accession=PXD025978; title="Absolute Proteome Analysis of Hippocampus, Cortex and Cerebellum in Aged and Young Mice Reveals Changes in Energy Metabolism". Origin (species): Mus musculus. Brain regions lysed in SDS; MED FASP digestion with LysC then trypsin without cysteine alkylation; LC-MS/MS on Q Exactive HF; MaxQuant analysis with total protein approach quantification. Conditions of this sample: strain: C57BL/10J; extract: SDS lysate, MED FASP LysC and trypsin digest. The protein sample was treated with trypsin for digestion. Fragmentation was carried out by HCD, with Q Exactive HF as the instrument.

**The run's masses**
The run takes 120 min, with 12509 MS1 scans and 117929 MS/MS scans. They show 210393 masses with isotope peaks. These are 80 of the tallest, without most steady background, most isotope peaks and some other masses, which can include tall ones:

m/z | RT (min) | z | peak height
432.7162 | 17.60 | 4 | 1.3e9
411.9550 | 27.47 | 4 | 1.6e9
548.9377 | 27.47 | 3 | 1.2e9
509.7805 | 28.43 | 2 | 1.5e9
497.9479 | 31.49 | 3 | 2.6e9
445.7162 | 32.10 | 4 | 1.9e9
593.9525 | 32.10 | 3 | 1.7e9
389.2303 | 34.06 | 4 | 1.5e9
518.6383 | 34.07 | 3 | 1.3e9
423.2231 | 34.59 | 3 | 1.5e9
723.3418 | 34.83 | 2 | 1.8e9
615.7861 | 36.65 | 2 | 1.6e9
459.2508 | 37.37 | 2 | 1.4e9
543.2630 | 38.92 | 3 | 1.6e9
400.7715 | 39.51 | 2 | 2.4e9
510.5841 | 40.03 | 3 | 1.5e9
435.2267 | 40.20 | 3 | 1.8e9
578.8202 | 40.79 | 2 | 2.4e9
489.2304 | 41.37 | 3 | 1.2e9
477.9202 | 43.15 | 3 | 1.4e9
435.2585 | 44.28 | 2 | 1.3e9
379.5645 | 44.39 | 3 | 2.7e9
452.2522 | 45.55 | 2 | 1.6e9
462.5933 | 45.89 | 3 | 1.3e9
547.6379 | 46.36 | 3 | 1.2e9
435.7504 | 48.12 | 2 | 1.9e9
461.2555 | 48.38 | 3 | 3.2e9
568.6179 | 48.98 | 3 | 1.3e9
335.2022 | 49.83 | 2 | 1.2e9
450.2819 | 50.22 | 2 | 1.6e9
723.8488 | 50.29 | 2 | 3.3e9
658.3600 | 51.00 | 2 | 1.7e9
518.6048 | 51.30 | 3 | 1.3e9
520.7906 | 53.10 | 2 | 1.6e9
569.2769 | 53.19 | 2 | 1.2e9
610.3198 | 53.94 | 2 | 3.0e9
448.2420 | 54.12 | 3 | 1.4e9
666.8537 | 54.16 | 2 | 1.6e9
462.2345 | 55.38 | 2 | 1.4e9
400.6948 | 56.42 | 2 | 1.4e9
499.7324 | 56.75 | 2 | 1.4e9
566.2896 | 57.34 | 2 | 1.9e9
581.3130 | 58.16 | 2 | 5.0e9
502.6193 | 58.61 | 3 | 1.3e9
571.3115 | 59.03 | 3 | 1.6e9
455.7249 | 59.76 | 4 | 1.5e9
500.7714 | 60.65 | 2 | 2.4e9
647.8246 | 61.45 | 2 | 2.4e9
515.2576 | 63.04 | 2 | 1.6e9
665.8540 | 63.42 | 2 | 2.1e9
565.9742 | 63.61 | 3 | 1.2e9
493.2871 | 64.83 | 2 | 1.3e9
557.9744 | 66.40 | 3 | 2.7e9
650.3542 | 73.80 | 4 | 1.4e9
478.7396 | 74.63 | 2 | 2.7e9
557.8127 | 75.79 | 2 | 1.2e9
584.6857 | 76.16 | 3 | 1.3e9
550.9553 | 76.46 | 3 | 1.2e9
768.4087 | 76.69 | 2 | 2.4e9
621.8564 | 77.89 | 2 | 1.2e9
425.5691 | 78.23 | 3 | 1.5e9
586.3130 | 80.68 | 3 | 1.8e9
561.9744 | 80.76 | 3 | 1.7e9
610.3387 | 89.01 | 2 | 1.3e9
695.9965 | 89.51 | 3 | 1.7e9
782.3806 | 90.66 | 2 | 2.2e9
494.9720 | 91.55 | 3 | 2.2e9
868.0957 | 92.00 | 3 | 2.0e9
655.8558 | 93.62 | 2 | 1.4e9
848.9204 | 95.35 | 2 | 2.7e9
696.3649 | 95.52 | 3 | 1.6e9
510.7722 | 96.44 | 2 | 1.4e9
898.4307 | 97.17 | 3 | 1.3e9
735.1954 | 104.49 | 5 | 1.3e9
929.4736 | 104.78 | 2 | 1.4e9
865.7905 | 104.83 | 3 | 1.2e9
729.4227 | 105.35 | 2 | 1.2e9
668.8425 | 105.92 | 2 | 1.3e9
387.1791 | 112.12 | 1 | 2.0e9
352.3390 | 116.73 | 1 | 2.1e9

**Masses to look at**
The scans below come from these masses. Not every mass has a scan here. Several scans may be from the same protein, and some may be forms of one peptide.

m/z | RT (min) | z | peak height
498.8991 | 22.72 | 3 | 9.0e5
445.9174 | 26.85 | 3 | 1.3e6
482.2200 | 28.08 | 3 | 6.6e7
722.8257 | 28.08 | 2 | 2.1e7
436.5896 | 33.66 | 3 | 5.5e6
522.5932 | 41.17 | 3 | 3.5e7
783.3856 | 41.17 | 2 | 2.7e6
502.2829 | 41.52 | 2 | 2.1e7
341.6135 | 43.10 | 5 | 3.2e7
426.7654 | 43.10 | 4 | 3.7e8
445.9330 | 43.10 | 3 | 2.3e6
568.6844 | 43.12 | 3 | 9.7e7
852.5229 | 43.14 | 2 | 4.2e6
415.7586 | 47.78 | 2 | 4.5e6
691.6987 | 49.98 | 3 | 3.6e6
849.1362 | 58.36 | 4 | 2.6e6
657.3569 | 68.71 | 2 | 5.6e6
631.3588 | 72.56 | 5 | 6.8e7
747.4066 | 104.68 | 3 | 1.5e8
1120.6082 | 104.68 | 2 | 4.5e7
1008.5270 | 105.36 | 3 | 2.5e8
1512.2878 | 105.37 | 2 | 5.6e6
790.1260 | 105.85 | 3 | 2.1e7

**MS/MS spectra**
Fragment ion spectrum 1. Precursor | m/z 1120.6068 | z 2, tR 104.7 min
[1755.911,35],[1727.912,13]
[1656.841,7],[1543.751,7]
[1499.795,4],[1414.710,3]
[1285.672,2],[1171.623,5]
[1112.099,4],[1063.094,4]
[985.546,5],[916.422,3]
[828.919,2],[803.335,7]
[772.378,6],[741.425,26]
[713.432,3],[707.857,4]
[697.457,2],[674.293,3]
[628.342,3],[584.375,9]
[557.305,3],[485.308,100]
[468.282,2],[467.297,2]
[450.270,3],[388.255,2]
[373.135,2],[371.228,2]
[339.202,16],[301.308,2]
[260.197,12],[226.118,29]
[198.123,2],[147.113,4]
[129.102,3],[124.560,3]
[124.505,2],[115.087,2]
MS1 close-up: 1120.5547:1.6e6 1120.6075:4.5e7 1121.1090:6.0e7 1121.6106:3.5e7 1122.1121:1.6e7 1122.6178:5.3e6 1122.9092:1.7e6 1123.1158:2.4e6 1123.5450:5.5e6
Leading candidate: DTIARALPFWNEEIVPQIK (confidence 99%)
What each peak is: 147.113 = y1 | 260.197 = y2 | 388.255 = y3 | 485.308 = y4 | 584.375 = y5 | 697.457 = y6 | 1499.795 = y12 | 1063.094 = y18^2 | 557.305 = b5 | 628.342 = b6 | 741.425 = b7 | 985.546 = b9 | 1171.623 = b10 | 1285.672 = b11 | 1414.710 = b12 | 707.857 = b12^2 | 1543.751 = b13 | 772.378 = b13^2 | 1656.841 = b14 | 828.919 = b14^2 | 1755.911 = b15 | 129.102 = y1-H2O | 371.228 = y3-NH3 | 467.297 = y4-H2O | 468.282 = y4-NH3 | 713.432 = a7 | 1727.912 = a15 | 1112.099 = prec-NH3^2 | 198.123 = internal-PQ-CO | 226.118 = internal-PQ | 339.202 = internal-PQI | 373.135 = internal-NEE | 674.293 = internal-PFWNE | 803.335 = internal-PFWNEE

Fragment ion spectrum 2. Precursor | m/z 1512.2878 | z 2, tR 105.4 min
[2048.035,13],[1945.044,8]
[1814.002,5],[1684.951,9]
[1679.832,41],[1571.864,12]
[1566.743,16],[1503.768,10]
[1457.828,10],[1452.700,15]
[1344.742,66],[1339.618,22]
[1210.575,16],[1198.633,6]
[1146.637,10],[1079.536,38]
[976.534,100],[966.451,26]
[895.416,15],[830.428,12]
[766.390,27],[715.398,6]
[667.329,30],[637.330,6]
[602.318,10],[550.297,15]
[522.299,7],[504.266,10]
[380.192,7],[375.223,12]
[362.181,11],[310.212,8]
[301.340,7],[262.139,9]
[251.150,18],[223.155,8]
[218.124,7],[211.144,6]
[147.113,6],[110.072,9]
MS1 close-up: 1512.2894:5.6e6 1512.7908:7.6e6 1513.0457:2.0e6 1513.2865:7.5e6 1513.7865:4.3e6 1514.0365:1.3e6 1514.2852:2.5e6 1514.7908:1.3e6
Leading candidate: HLEGLSEEAIMELNLPTGIPIVYELDK (confidence 99%)
What each peak is: 147.113 = y1 | 262.139 = y2 | 375.223 = y3 | 504.266 = y4 | 667.329 = y5 | 766.390 = y6 | 976.534 = y8 | 1146.637 = y10 | 1344.742 = y12 | 1457.828 = y13 | 1571.864 = y14 | 1684.951 = y15 | 1814.002 = y16 | 1945.044 = y17 | 251.150 = b2 | 380.192 = b3 | 550.297 = b5 | 637.330 = b6 | 895.416 = b8 | 966.451 = b9 | 1079.536 = b10 | 1210.575 = b11 | 1339.618 = b12 | 1452.700 = b13 | 1566.743 = b14 | 1679.832 = b15 | 2048.035 = b19 | 362.181 = b3-H2O | 223.155 = a2 | 522.299 = a5 | 1503.768 = prec-NH3^2 | 211.144 = internal-LP | 310.212 = internal-PIV | 602.318 = internal-PIVYE | 715.398 = internal-PIVYEL | 110.072 = H immonium

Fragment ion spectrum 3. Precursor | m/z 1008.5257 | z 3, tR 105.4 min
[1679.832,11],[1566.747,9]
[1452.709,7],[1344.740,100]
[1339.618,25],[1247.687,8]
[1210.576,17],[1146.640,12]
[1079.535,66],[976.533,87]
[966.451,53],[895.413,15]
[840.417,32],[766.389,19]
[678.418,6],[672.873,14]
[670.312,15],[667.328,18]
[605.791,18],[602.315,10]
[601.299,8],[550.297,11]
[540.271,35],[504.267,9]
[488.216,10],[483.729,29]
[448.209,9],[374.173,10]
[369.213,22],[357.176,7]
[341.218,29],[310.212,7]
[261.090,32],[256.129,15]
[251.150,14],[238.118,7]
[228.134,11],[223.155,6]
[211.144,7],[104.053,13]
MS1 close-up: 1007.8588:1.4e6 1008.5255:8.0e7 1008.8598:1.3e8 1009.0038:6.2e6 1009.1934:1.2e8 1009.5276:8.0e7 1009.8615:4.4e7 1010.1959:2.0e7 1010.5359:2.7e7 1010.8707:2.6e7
Same neutral mass as scan 2, at another charge and at about the same time. The peaks in common include scan 2's b13, b14, b15, y4, y5, y8, y10 and y12.
Leading candidate: HLEGLSEEAIMELNLPTGIPIVYELDK (confidence 99%)
What each peak is: 504.267 = y4 | 667.328 = y5 | 976.533 = y8 | 1146.640 = y10 | 1247.687 = y11 | 1344.740 = y12 | 672.873 = y12^2 | 251.150 = b2 | 550.297 = b5 | 895.413 = b8 | 448.209 = b8^2 | 966.451 = b9 | 483.729 = b9^2 | 1079.535 = b10 | 540.271 = b10^2 | 1210.576 = b11 | 605.791 = b11^2 | 1339.618 = b12 | 670.312 = b12^2 | 1452.709 = b13 | 1566.747 = b14 | 1679.832 = b15 | 840.417 = b15^2 | 223.155 = a2 | 211.144 = internal-LP | 228.134 = internal-LN | 238.118 = internal-PTG-H2O | 256.129 = internal-PTG | 261.090 = internal-ME | 310.212 = internal-PIV | 341.218 = internal-LNL | 357.176 = internal-ELN | 369.213 = internal-LPTG | 374.173 = internal-IME | 488.216 = internal-MELN | 602.315 = internal-PIVYE | 104.053 = M immonium

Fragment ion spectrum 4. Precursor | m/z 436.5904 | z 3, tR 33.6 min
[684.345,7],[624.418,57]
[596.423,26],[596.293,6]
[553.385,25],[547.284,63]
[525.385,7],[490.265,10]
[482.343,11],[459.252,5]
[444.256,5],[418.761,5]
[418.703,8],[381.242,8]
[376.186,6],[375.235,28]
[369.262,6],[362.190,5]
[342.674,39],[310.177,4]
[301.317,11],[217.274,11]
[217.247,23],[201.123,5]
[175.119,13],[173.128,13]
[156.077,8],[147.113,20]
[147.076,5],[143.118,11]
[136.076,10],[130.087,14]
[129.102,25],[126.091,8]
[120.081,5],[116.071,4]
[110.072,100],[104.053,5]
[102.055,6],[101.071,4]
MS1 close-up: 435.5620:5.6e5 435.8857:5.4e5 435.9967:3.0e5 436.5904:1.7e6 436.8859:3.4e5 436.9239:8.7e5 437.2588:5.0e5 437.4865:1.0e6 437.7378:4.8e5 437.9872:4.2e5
Leading candidate: RVLIAAHGN[Deamidated]SLR (confidence 99%)
What each peak is: 175.119 = y1 | 375.235 = y3 | 490.265 = y4 | 547.284 = y5 | 684.345 = y6 | 342.674 = y6^2 | 369.262 = b3 | 482.343 = b4 | 553.385 = b5 | 624.418 = b6 | 381.242 = b7^2 | 120.081 = b2-NH3^2 | 525.385 = a5 | 596.423 = a6 | 173.128 = internal-SL-CO | 201.123 = internal-SL | 110.072 = H immonium

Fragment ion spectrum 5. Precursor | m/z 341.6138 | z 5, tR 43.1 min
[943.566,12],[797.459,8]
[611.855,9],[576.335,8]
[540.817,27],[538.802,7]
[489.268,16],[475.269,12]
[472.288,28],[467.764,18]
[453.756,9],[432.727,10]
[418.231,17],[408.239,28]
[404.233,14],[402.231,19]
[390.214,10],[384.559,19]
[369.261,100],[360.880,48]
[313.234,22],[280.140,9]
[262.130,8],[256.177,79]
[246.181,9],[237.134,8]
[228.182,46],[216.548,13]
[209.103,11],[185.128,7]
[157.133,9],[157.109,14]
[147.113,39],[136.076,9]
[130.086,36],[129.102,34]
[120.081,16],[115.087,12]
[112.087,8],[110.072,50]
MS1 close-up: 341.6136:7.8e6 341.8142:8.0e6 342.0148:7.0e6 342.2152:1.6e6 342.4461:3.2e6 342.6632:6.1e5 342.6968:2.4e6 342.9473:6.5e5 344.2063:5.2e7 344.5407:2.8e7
Against scan 4, the neutral mass is about 396.28 Da heavier. Recurring here: that scan's b3. Moved by the same mass, divided by the ion's charge: scan 4's y5 to 943.566 (y9 here), y6^2 to 540.817 (y10^2 here).
Leading candidate: RVLIAAHGNSLRGIVK (confidence 99%)
What each peak is: 147.113 = y1 | 246.181 = y2 | 943.566 = y9 | 472.288 = y9^2 | 540.817 = y10^2 | 360.880 = y10^3 | 576.335 = y11^2 | 384.559 = y11^3 | 611.855 = y12^2 | 408.239 = y12^3 | 256.177 = b2 | 369.261 = b3 | 129.102 = y1-H2O | 130.086 = y1-NH3 | 120.081 = b2-NH3^2 | 228.182 = a2 | 157.133 = internal-IA-CO | 185.128 = internal-IA | 209.103 = internal-AH | 280.140 = internal-AAH | 110.072 = H immonium | 112.087 = R-NH3 immonium

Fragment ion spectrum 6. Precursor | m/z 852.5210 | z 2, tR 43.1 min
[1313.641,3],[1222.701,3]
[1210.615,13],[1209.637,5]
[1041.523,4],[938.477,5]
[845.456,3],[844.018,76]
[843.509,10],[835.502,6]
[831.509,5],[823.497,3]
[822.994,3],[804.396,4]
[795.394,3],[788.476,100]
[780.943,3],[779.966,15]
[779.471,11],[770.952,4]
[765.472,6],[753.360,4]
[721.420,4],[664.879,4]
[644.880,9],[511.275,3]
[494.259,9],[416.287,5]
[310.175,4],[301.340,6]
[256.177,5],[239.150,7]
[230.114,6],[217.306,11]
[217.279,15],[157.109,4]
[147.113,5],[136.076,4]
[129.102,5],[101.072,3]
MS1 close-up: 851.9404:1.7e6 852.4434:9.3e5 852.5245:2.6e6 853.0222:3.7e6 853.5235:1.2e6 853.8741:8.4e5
Leading candidate: RVLIAAHGNSLRGIVK (confidence 90%)
What each peak is: 147.113 = y1 | 416.287 = y4 | 1222.701 = y12 | 256.177 = b2 | 644.880 = b12^2 | 779.471 = b15^2 | 129.102 = y1-H2O | 765.472 = y15-H2O^2 | 239.150 = b2-NH3 | 664.879 = b13-NH3^2 | 721.420 = b14-NH3^2 | 770.952 = b15-NH3^2 | 779.966 = b15^2 M+1

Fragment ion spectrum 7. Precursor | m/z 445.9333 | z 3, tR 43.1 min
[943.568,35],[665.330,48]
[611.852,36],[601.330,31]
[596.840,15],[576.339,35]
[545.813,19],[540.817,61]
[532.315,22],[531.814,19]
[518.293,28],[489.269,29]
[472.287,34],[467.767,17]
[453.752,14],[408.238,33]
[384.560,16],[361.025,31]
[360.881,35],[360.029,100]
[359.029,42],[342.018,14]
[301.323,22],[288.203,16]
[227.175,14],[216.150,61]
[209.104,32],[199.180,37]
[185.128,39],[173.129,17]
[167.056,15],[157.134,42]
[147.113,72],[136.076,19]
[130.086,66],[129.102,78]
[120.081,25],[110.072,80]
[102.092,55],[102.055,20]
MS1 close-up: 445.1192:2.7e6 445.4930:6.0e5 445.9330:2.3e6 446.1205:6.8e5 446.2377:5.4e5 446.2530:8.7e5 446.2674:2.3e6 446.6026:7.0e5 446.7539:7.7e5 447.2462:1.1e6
Relative to scan 5, the neutral mass is about 368.25 Da lighter. The two peak together, so the shorter may have broken off the longer in the ion source. Recurring here: scan 5's y9, y9^2, y10^2, y10^3, y11^2, y11^3, y12^2 and y12^3.
Leading candidate: IAAHGNSLRGIVK (confidence 99%)
What each peak is: 147.113 = y1 | 943.568 = y9 | 472.287 = y9^2 | 540.817 = y10^2 | 360.881 = y10^3 | 576.339 = y11^2 | 384.560 = y11^3 | 611.852 = y12^2 | 408.238 = y12^3 | 185.128 = b2 | 489.269 = b10^2 | 545.813 = b11^2 | 129.102 = y1-H2O | 130.086 = y1-NH3 | 531.814 = y10-H2O^2 | 157.134 = a2 | 110.072 = H immonium | 532.315 = y10-H2O^2 M+1

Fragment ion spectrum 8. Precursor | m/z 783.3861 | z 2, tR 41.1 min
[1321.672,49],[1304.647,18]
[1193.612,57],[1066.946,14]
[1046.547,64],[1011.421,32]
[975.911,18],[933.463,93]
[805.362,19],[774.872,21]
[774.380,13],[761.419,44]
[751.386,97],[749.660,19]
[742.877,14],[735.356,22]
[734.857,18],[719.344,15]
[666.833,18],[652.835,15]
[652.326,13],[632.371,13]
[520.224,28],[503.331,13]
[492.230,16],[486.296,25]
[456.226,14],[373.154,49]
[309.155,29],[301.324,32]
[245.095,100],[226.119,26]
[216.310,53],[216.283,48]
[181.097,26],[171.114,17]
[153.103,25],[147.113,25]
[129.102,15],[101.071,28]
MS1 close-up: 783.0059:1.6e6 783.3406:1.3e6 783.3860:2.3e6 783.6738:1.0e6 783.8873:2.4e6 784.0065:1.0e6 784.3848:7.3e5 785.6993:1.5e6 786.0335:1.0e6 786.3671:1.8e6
Leading candidate: PM[Oxidation]QFLGDEETVRK (confidence 98%)
What each peak is: 147.113 = y1 | 503.331 = y4 | 632.371 = y5 | 761.419 = y6 | 933.463 = y8 | 1046.547 = y9 | 1193.612 = y10 | 1321.672 = y11 | 734.857 = y12^2 | 245.095 = b2 | 373.154 = b3 | 520.224 = b4 | 805.362 = b7 | 129.102 = y1-H2O | 1304.647 = y11-NH3 | 652.835 = y11-NH3^2 | 181.097 = b2-CH4SO | 309.155 = b3-CH4SO | 456.226 = b4-CH4SO | 492.230 = a4 | 751.386 = prec-CH4SO^2 | 774.380 = prec-H2O^2 | 774.872 = prec-NH3^2 | 171.114 = internal-LG | 101.071 = Q immonium | 735.356 = y12^2 M+1

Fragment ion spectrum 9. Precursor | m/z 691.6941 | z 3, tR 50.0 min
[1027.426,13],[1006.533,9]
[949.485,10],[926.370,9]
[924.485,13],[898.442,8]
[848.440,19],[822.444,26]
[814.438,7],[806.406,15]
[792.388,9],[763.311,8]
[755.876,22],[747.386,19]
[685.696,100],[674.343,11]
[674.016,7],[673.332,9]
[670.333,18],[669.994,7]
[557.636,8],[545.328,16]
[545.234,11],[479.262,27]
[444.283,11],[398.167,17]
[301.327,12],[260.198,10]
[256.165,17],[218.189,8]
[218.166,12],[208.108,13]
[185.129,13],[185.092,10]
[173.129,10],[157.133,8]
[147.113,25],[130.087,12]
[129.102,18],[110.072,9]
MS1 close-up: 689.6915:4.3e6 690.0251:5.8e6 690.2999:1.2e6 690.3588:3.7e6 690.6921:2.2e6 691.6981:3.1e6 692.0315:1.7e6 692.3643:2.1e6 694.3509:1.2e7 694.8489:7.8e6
Leading candidate: QPVASRLSPSTTTSDTPSLK (confidence 90%)
What each peak is: 147.113 = y1 | 260.198 = y2 | 444.283 = y4 | 545.328 = y5 | 747.386 = y7 | 848.440 = y8 | 949.485 = y9 | 924.485 = y18^2 | 129.102 = y1-H2O | 130.087 = y1-NH3 | 208.108 = b2-H2O | 822.444 = b8-NH3 | 1006.533 = b10-NH3 | 755.876 = b15-H2O^2 | 806.406 = b16-H2O^2 | 898.442 = b18-H2O^2 | 685.696 = prec-H2O^3 | 185.092 = internal-SP

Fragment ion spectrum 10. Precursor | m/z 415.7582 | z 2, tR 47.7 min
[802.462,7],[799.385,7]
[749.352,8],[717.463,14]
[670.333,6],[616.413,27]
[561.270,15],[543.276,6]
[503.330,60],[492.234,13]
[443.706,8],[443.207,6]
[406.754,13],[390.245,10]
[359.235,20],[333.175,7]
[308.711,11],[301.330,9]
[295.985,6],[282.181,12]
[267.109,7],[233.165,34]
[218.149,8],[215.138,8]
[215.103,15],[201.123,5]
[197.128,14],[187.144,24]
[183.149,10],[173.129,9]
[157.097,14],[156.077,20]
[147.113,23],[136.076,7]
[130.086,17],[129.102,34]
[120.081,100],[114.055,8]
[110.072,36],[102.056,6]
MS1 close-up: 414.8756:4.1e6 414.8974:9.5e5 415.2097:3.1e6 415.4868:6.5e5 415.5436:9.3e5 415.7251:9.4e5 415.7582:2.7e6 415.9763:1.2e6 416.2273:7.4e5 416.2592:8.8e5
Leading candidate: [Acetyl]-ATLLRSK (confidence 90%); alternatively VDLLSRK (confidence 5%)
The evidence is split between these peptides.
What each peak is for the leading candidate: 147.113 = y1 | 390.245 = y3 | 503.330 = y4 | 616.413 = y5 | 308.711 = y5^2 | 717.463 = y6 | 359.235 = y6^2 | 114.055 = b1 | 215.103 = b2 | 129.102 = y1-H2O | 130.086 = y1-NH3 | 406.754 = prec-H2O^2

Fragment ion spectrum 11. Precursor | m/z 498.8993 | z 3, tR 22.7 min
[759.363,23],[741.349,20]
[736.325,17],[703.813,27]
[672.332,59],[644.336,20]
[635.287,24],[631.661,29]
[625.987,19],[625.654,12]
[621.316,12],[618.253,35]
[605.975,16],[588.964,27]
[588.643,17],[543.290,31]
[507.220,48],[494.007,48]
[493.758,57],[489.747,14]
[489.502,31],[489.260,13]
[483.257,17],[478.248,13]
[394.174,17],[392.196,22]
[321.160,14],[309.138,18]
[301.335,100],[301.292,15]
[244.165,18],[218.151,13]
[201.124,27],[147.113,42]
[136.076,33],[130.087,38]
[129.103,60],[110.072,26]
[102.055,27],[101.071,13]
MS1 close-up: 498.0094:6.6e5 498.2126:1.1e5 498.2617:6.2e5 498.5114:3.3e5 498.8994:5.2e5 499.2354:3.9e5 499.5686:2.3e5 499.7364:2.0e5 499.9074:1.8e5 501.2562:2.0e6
Leading candidate: DLRGTESTQDACAK (confidence 99%)
What each peak is: 147.113 = y1 | 218.151 = y2 | 321.160 = y3 | 392.196 = y4 | 507.220 = y5 | 635.287 = y6 | 736.325 = y7 | 543.290 = b5 | 672.332 = b6 | 759.363 = b7 | 129.103 = y1-H2O | 130.087 = y1-NH3 | 618.253 = y6-NH3 | 309.138 = y6-H2O^2 | 741.349 = b7-H2O | 201.124 = a2 | 644.336 = a6 | 101.071 = Q immonium | 102.055 = E immonium

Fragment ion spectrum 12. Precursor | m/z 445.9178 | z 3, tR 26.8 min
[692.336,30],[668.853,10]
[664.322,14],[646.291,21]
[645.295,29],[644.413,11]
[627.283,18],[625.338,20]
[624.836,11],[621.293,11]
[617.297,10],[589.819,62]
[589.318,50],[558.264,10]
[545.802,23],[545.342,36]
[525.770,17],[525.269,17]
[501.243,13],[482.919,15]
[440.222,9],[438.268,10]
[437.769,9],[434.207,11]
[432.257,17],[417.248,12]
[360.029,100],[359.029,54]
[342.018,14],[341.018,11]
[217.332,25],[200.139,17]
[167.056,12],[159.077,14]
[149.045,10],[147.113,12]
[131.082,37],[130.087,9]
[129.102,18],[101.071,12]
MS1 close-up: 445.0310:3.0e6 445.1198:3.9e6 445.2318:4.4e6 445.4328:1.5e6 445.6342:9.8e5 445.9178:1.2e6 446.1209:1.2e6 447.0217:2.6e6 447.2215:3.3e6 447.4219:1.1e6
Leading candidate: FRETSAVLERK (confidence 99%)
What each peak is: 147.113 = y1 | 432.257 = y3 | 545.342 = y4 | 644.413 = y5 | 621.293 = b5 | 692.336 = b6 | 129.102 = y1-H2O | 130.087 = y1-NH3

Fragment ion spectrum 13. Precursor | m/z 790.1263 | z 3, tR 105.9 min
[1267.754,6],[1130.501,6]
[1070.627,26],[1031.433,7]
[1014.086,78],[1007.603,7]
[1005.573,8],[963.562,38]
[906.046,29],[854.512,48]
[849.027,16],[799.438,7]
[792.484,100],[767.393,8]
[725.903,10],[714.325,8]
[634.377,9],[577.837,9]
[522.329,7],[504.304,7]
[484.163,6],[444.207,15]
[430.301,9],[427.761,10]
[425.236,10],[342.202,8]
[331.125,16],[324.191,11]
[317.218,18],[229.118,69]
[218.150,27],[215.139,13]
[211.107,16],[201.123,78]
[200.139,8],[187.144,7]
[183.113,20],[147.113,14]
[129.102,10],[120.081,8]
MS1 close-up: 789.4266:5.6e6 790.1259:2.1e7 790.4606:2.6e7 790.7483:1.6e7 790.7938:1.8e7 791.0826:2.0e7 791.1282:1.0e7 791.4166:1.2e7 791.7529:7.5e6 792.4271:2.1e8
Leading candidate: EVITDNLPGSIRAVVNLFLVAK (confidence 90%)
What each peak is: 147.113 = y1 | 218.150 = y2 | 317.218 = y3 | 430.301 = y4 | 792.484 = y15^2 | 849.027 = y16^2 | 906.046 = y17^2 | 963.562 = y18^2 | 1014.086 = y19^2 | 1070.627 = y20^2 | 229.118 = b2 | 342.202 = b3 | 129.102 = y1-H2O | 200.139 = y2-H2O | 1005.573 = y19-NH3^2 | 211.107 = b2-H2O | 324.191 = b3-H2O | 425.236 = b4-H2O | 767.393 = b7-H2O | 201.123 = a2 | 187.144 = internal-IT-CO | 215.139 = internal-IT | 331.125 = internal-TDN | 444.207 = internal-ITDN | 120.081 = F immonium

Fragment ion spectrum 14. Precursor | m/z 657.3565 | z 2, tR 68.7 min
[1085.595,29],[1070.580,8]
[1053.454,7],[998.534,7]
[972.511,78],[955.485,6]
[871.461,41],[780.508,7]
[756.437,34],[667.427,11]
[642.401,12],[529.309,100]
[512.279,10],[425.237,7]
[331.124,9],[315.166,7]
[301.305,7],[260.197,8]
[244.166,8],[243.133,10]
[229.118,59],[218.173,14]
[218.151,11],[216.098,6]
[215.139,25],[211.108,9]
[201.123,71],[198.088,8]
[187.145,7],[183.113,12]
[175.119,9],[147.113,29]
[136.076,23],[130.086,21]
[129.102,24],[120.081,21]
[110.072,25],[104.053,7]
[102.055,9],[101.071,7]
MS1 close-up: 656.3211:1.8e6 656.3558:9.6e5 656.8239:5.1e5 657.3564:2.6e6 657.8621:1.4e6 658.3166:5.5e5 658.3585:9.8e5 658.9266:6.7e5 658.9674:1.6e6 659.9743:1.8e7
Leading candidate: EVITDNLPGSIR (confidence 99%)
What each peak is: 175.119 = y1 | 529.309 = y5 | 756.437 = y7 | 871.461 = y8 | 972.511 = y9 | 1085.595 = y10 | 229.118 = b2 | 512.279 = y5-NH3 | 955.485 = y9-NH3 | 211.108 = b2-H2O | 425.237 = b4-H2O | 102.055 = a1 | 201.123 = a2 | 187.145 = internal-IT-CO | 215.139 = internal-IT | 331.124 = internal-TDN

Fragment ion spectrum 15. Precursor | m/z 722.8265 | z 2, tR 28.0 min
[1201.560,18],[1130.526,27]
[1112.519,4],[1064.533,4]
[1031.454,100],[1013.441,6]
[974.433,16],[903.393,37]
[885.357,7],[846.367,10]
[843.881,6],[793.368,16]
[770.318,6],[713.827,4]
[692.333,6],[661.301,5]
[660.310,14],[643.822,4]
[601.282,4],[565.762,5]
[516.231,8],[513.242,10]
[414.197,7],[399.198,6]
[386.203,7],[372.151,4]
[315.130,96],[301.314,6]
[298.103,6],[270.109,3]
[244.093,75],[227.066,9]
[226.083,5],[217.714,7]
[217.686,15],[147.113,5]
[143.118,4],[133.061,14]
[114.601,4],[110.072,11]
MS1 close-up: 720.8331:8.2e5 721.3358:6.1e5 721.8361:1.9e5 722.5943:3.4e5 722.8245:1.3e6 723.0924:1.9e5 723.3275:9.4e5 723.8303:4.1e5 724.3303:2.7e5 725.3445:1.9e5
Leading candidate: DQAVGAGGEFGGHDK (confidence 99%)
What each peak is: 147.113 = y1 | 399.198 = y3 | 513.242 = y5 | 660.310 = y6 | 846.367 = y8 | 903.393 = y9 | 974.433 = y10 | 1031.454 = y11 | 516.231 = y11^2 | 1130.526 = y12 | 565.762 = y12^2 | 1201.560 = y13 | 601.282 = y13^2 | 244.093 = b2 | 315.130 = b3 | 414.197 = b4 | 1013.441 = y11-H2O | 1112.519 = y12-H2O | 226.083 = b2-H2O | 227.066 = b2-NH3 | 298.103 = b3-NH3 | 386.203 = a4 | 713.827 = prec-H2O^2 | 110.072 = H immonium

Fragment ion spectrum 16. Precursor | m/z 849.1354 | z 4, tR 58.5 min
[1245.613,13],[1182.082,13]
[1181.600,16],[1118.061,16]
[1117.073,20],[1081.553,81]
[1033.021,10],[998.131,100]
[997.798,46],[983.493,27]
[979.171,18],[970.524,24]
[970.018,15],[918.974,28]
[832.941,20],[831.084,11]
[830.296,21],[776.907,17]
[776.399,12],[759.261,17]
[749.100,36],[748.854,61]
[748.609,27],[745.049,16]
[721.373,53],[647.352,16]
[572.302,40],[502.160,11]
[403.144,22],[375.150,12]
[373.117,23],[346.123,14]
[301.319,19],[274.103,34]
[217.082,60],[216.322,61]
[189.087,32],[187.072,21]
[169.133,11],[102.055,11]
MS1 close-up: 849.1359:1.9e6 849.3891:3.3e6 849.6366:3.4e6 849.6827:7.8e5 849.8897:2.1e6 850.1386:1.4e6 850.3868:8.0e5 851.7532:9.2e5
Leading candidate: SEGEPCGDEGAEAPVEGDIHYQRGGAPLPPSGSK (confidence 90%)
What each peak is: 572.302 = y6 | 776.399 = y15^2 | 832.941 = y16^2 | 918.974 = y18^2 | 983.493 = y19^2 | 1033.021 = y20^2 | 1081.553 = y21^2 | 721.373 = y21^3 | 1117.073 = y22^2 | 745.049 = y22^3 | 1181.600 = y23^2 | 1245.613 = y25^2 | 997.798 = y30^3 | 217.082 = b2 | 274.103 = b3 | 403.144 = b4 | 189.087 = a2 | 375.150 = a4 | 187.072 = internal-EG | 373.117 = internal-PCGD | 502.160 = internal-PCGDE | 102.055 = E immonium | 776.907 = y15^2 M+1 | 998.131 = y30^3 M+1

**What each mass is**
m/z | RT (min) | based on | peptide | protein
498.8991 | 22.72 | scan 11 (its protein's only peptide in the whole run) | DLRGTESTQDACAK | Anks1a (rests on one peptide)
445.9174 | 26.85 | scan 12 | FRETSAVLERK | Phactr2
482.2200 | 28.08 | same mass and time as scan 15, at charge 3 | DQAVGAGGEFGGHDK | Slc32a1
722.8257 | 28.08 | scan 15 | DQAVGAGGEFGGHDK | Slc32a1
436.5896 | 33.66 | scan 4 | RVLIAAHGN[Deamidated]SLR | Pgam1 (or a close relative)
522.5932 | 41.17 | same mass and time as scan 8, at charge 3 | PM[Oxidation]QFLGDEETVRK | Pgam1
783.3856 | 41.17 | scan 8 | PM[Oxidation]QFLGDEETVRK | Pgam1
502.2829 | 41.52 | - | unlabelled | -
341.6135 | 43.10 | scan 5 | RVLIAAHGNSLRGIVK | Pgam1 (or a close relative)
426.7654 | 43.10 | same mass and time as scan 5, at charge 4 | RVLIAAHGNSLRGIVK | Pgam1 (or a close relative)
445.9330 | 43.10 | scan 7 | IAAHGNSLRGIVK | Pgam1 (or a close relative)
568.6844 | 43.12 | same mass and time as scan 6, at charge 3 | RVLIAAHGNSLRGIVK | Pgam1 (or a close relative)
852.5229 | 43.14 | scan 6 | RVLIAAHGNSLRGIVK | Pgam1 (or a close relative)
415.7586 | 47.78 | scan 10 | [Acetyl]-ATLLRSK | Slc32a1
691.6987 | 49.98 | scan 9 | QPVASRLSPSTTTSDTPSLK | Phactr2
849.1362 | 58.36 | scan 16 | SEGEPCGDEGAEAPVEGDIHYQRGGAPLPPSGSK | Slc32a1
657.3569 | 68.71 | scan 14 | EVITDNLPGSIR | Slc32a1
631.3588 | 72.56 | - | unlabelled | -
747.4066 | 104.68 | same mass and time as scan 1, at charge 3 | DTIARALPFWNEEIVPQIK | Pgam1
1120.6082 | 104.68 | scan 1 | DTIARALPFWNEEIVPQIK | Pgam1
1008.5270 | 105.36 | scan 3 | HLEGLSEEAIMELNLPTGIPIVYELDK | Pgam1
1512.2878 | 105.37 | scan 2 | HLEGLSEEAIMELNLPTGIPIVYELDK | Pgam1
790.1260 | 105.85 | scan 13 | EVITDNLPGSIRAVVNLFLVAK | Slc32a1

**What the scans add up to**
- Scans 1, 2, 3, 4, 5, 6, 7 and 8: 6 peptides of Phosphoglycerate mutase 1 (Pgam1, Q9DBJ1). These scans cover residues 158-176, 180-222 and 229-241 of its 254 residues. 3 of the peptides could also come from a close relative.
- Scans 9 and 12: 2 peptides of Phosphatase and actin regulator (Phactr2, B1AVP0). These scans cover residues 55-65 and 273-292 of its 632 residues.
- Scans 10, 13, 14, 15 and 16: 5 peptides of Vesicular inhibitory amino acid transporter (Slc32a1, O35633). These scans cover residues 2-8, 65-113 and 368-389 of its 525 residues.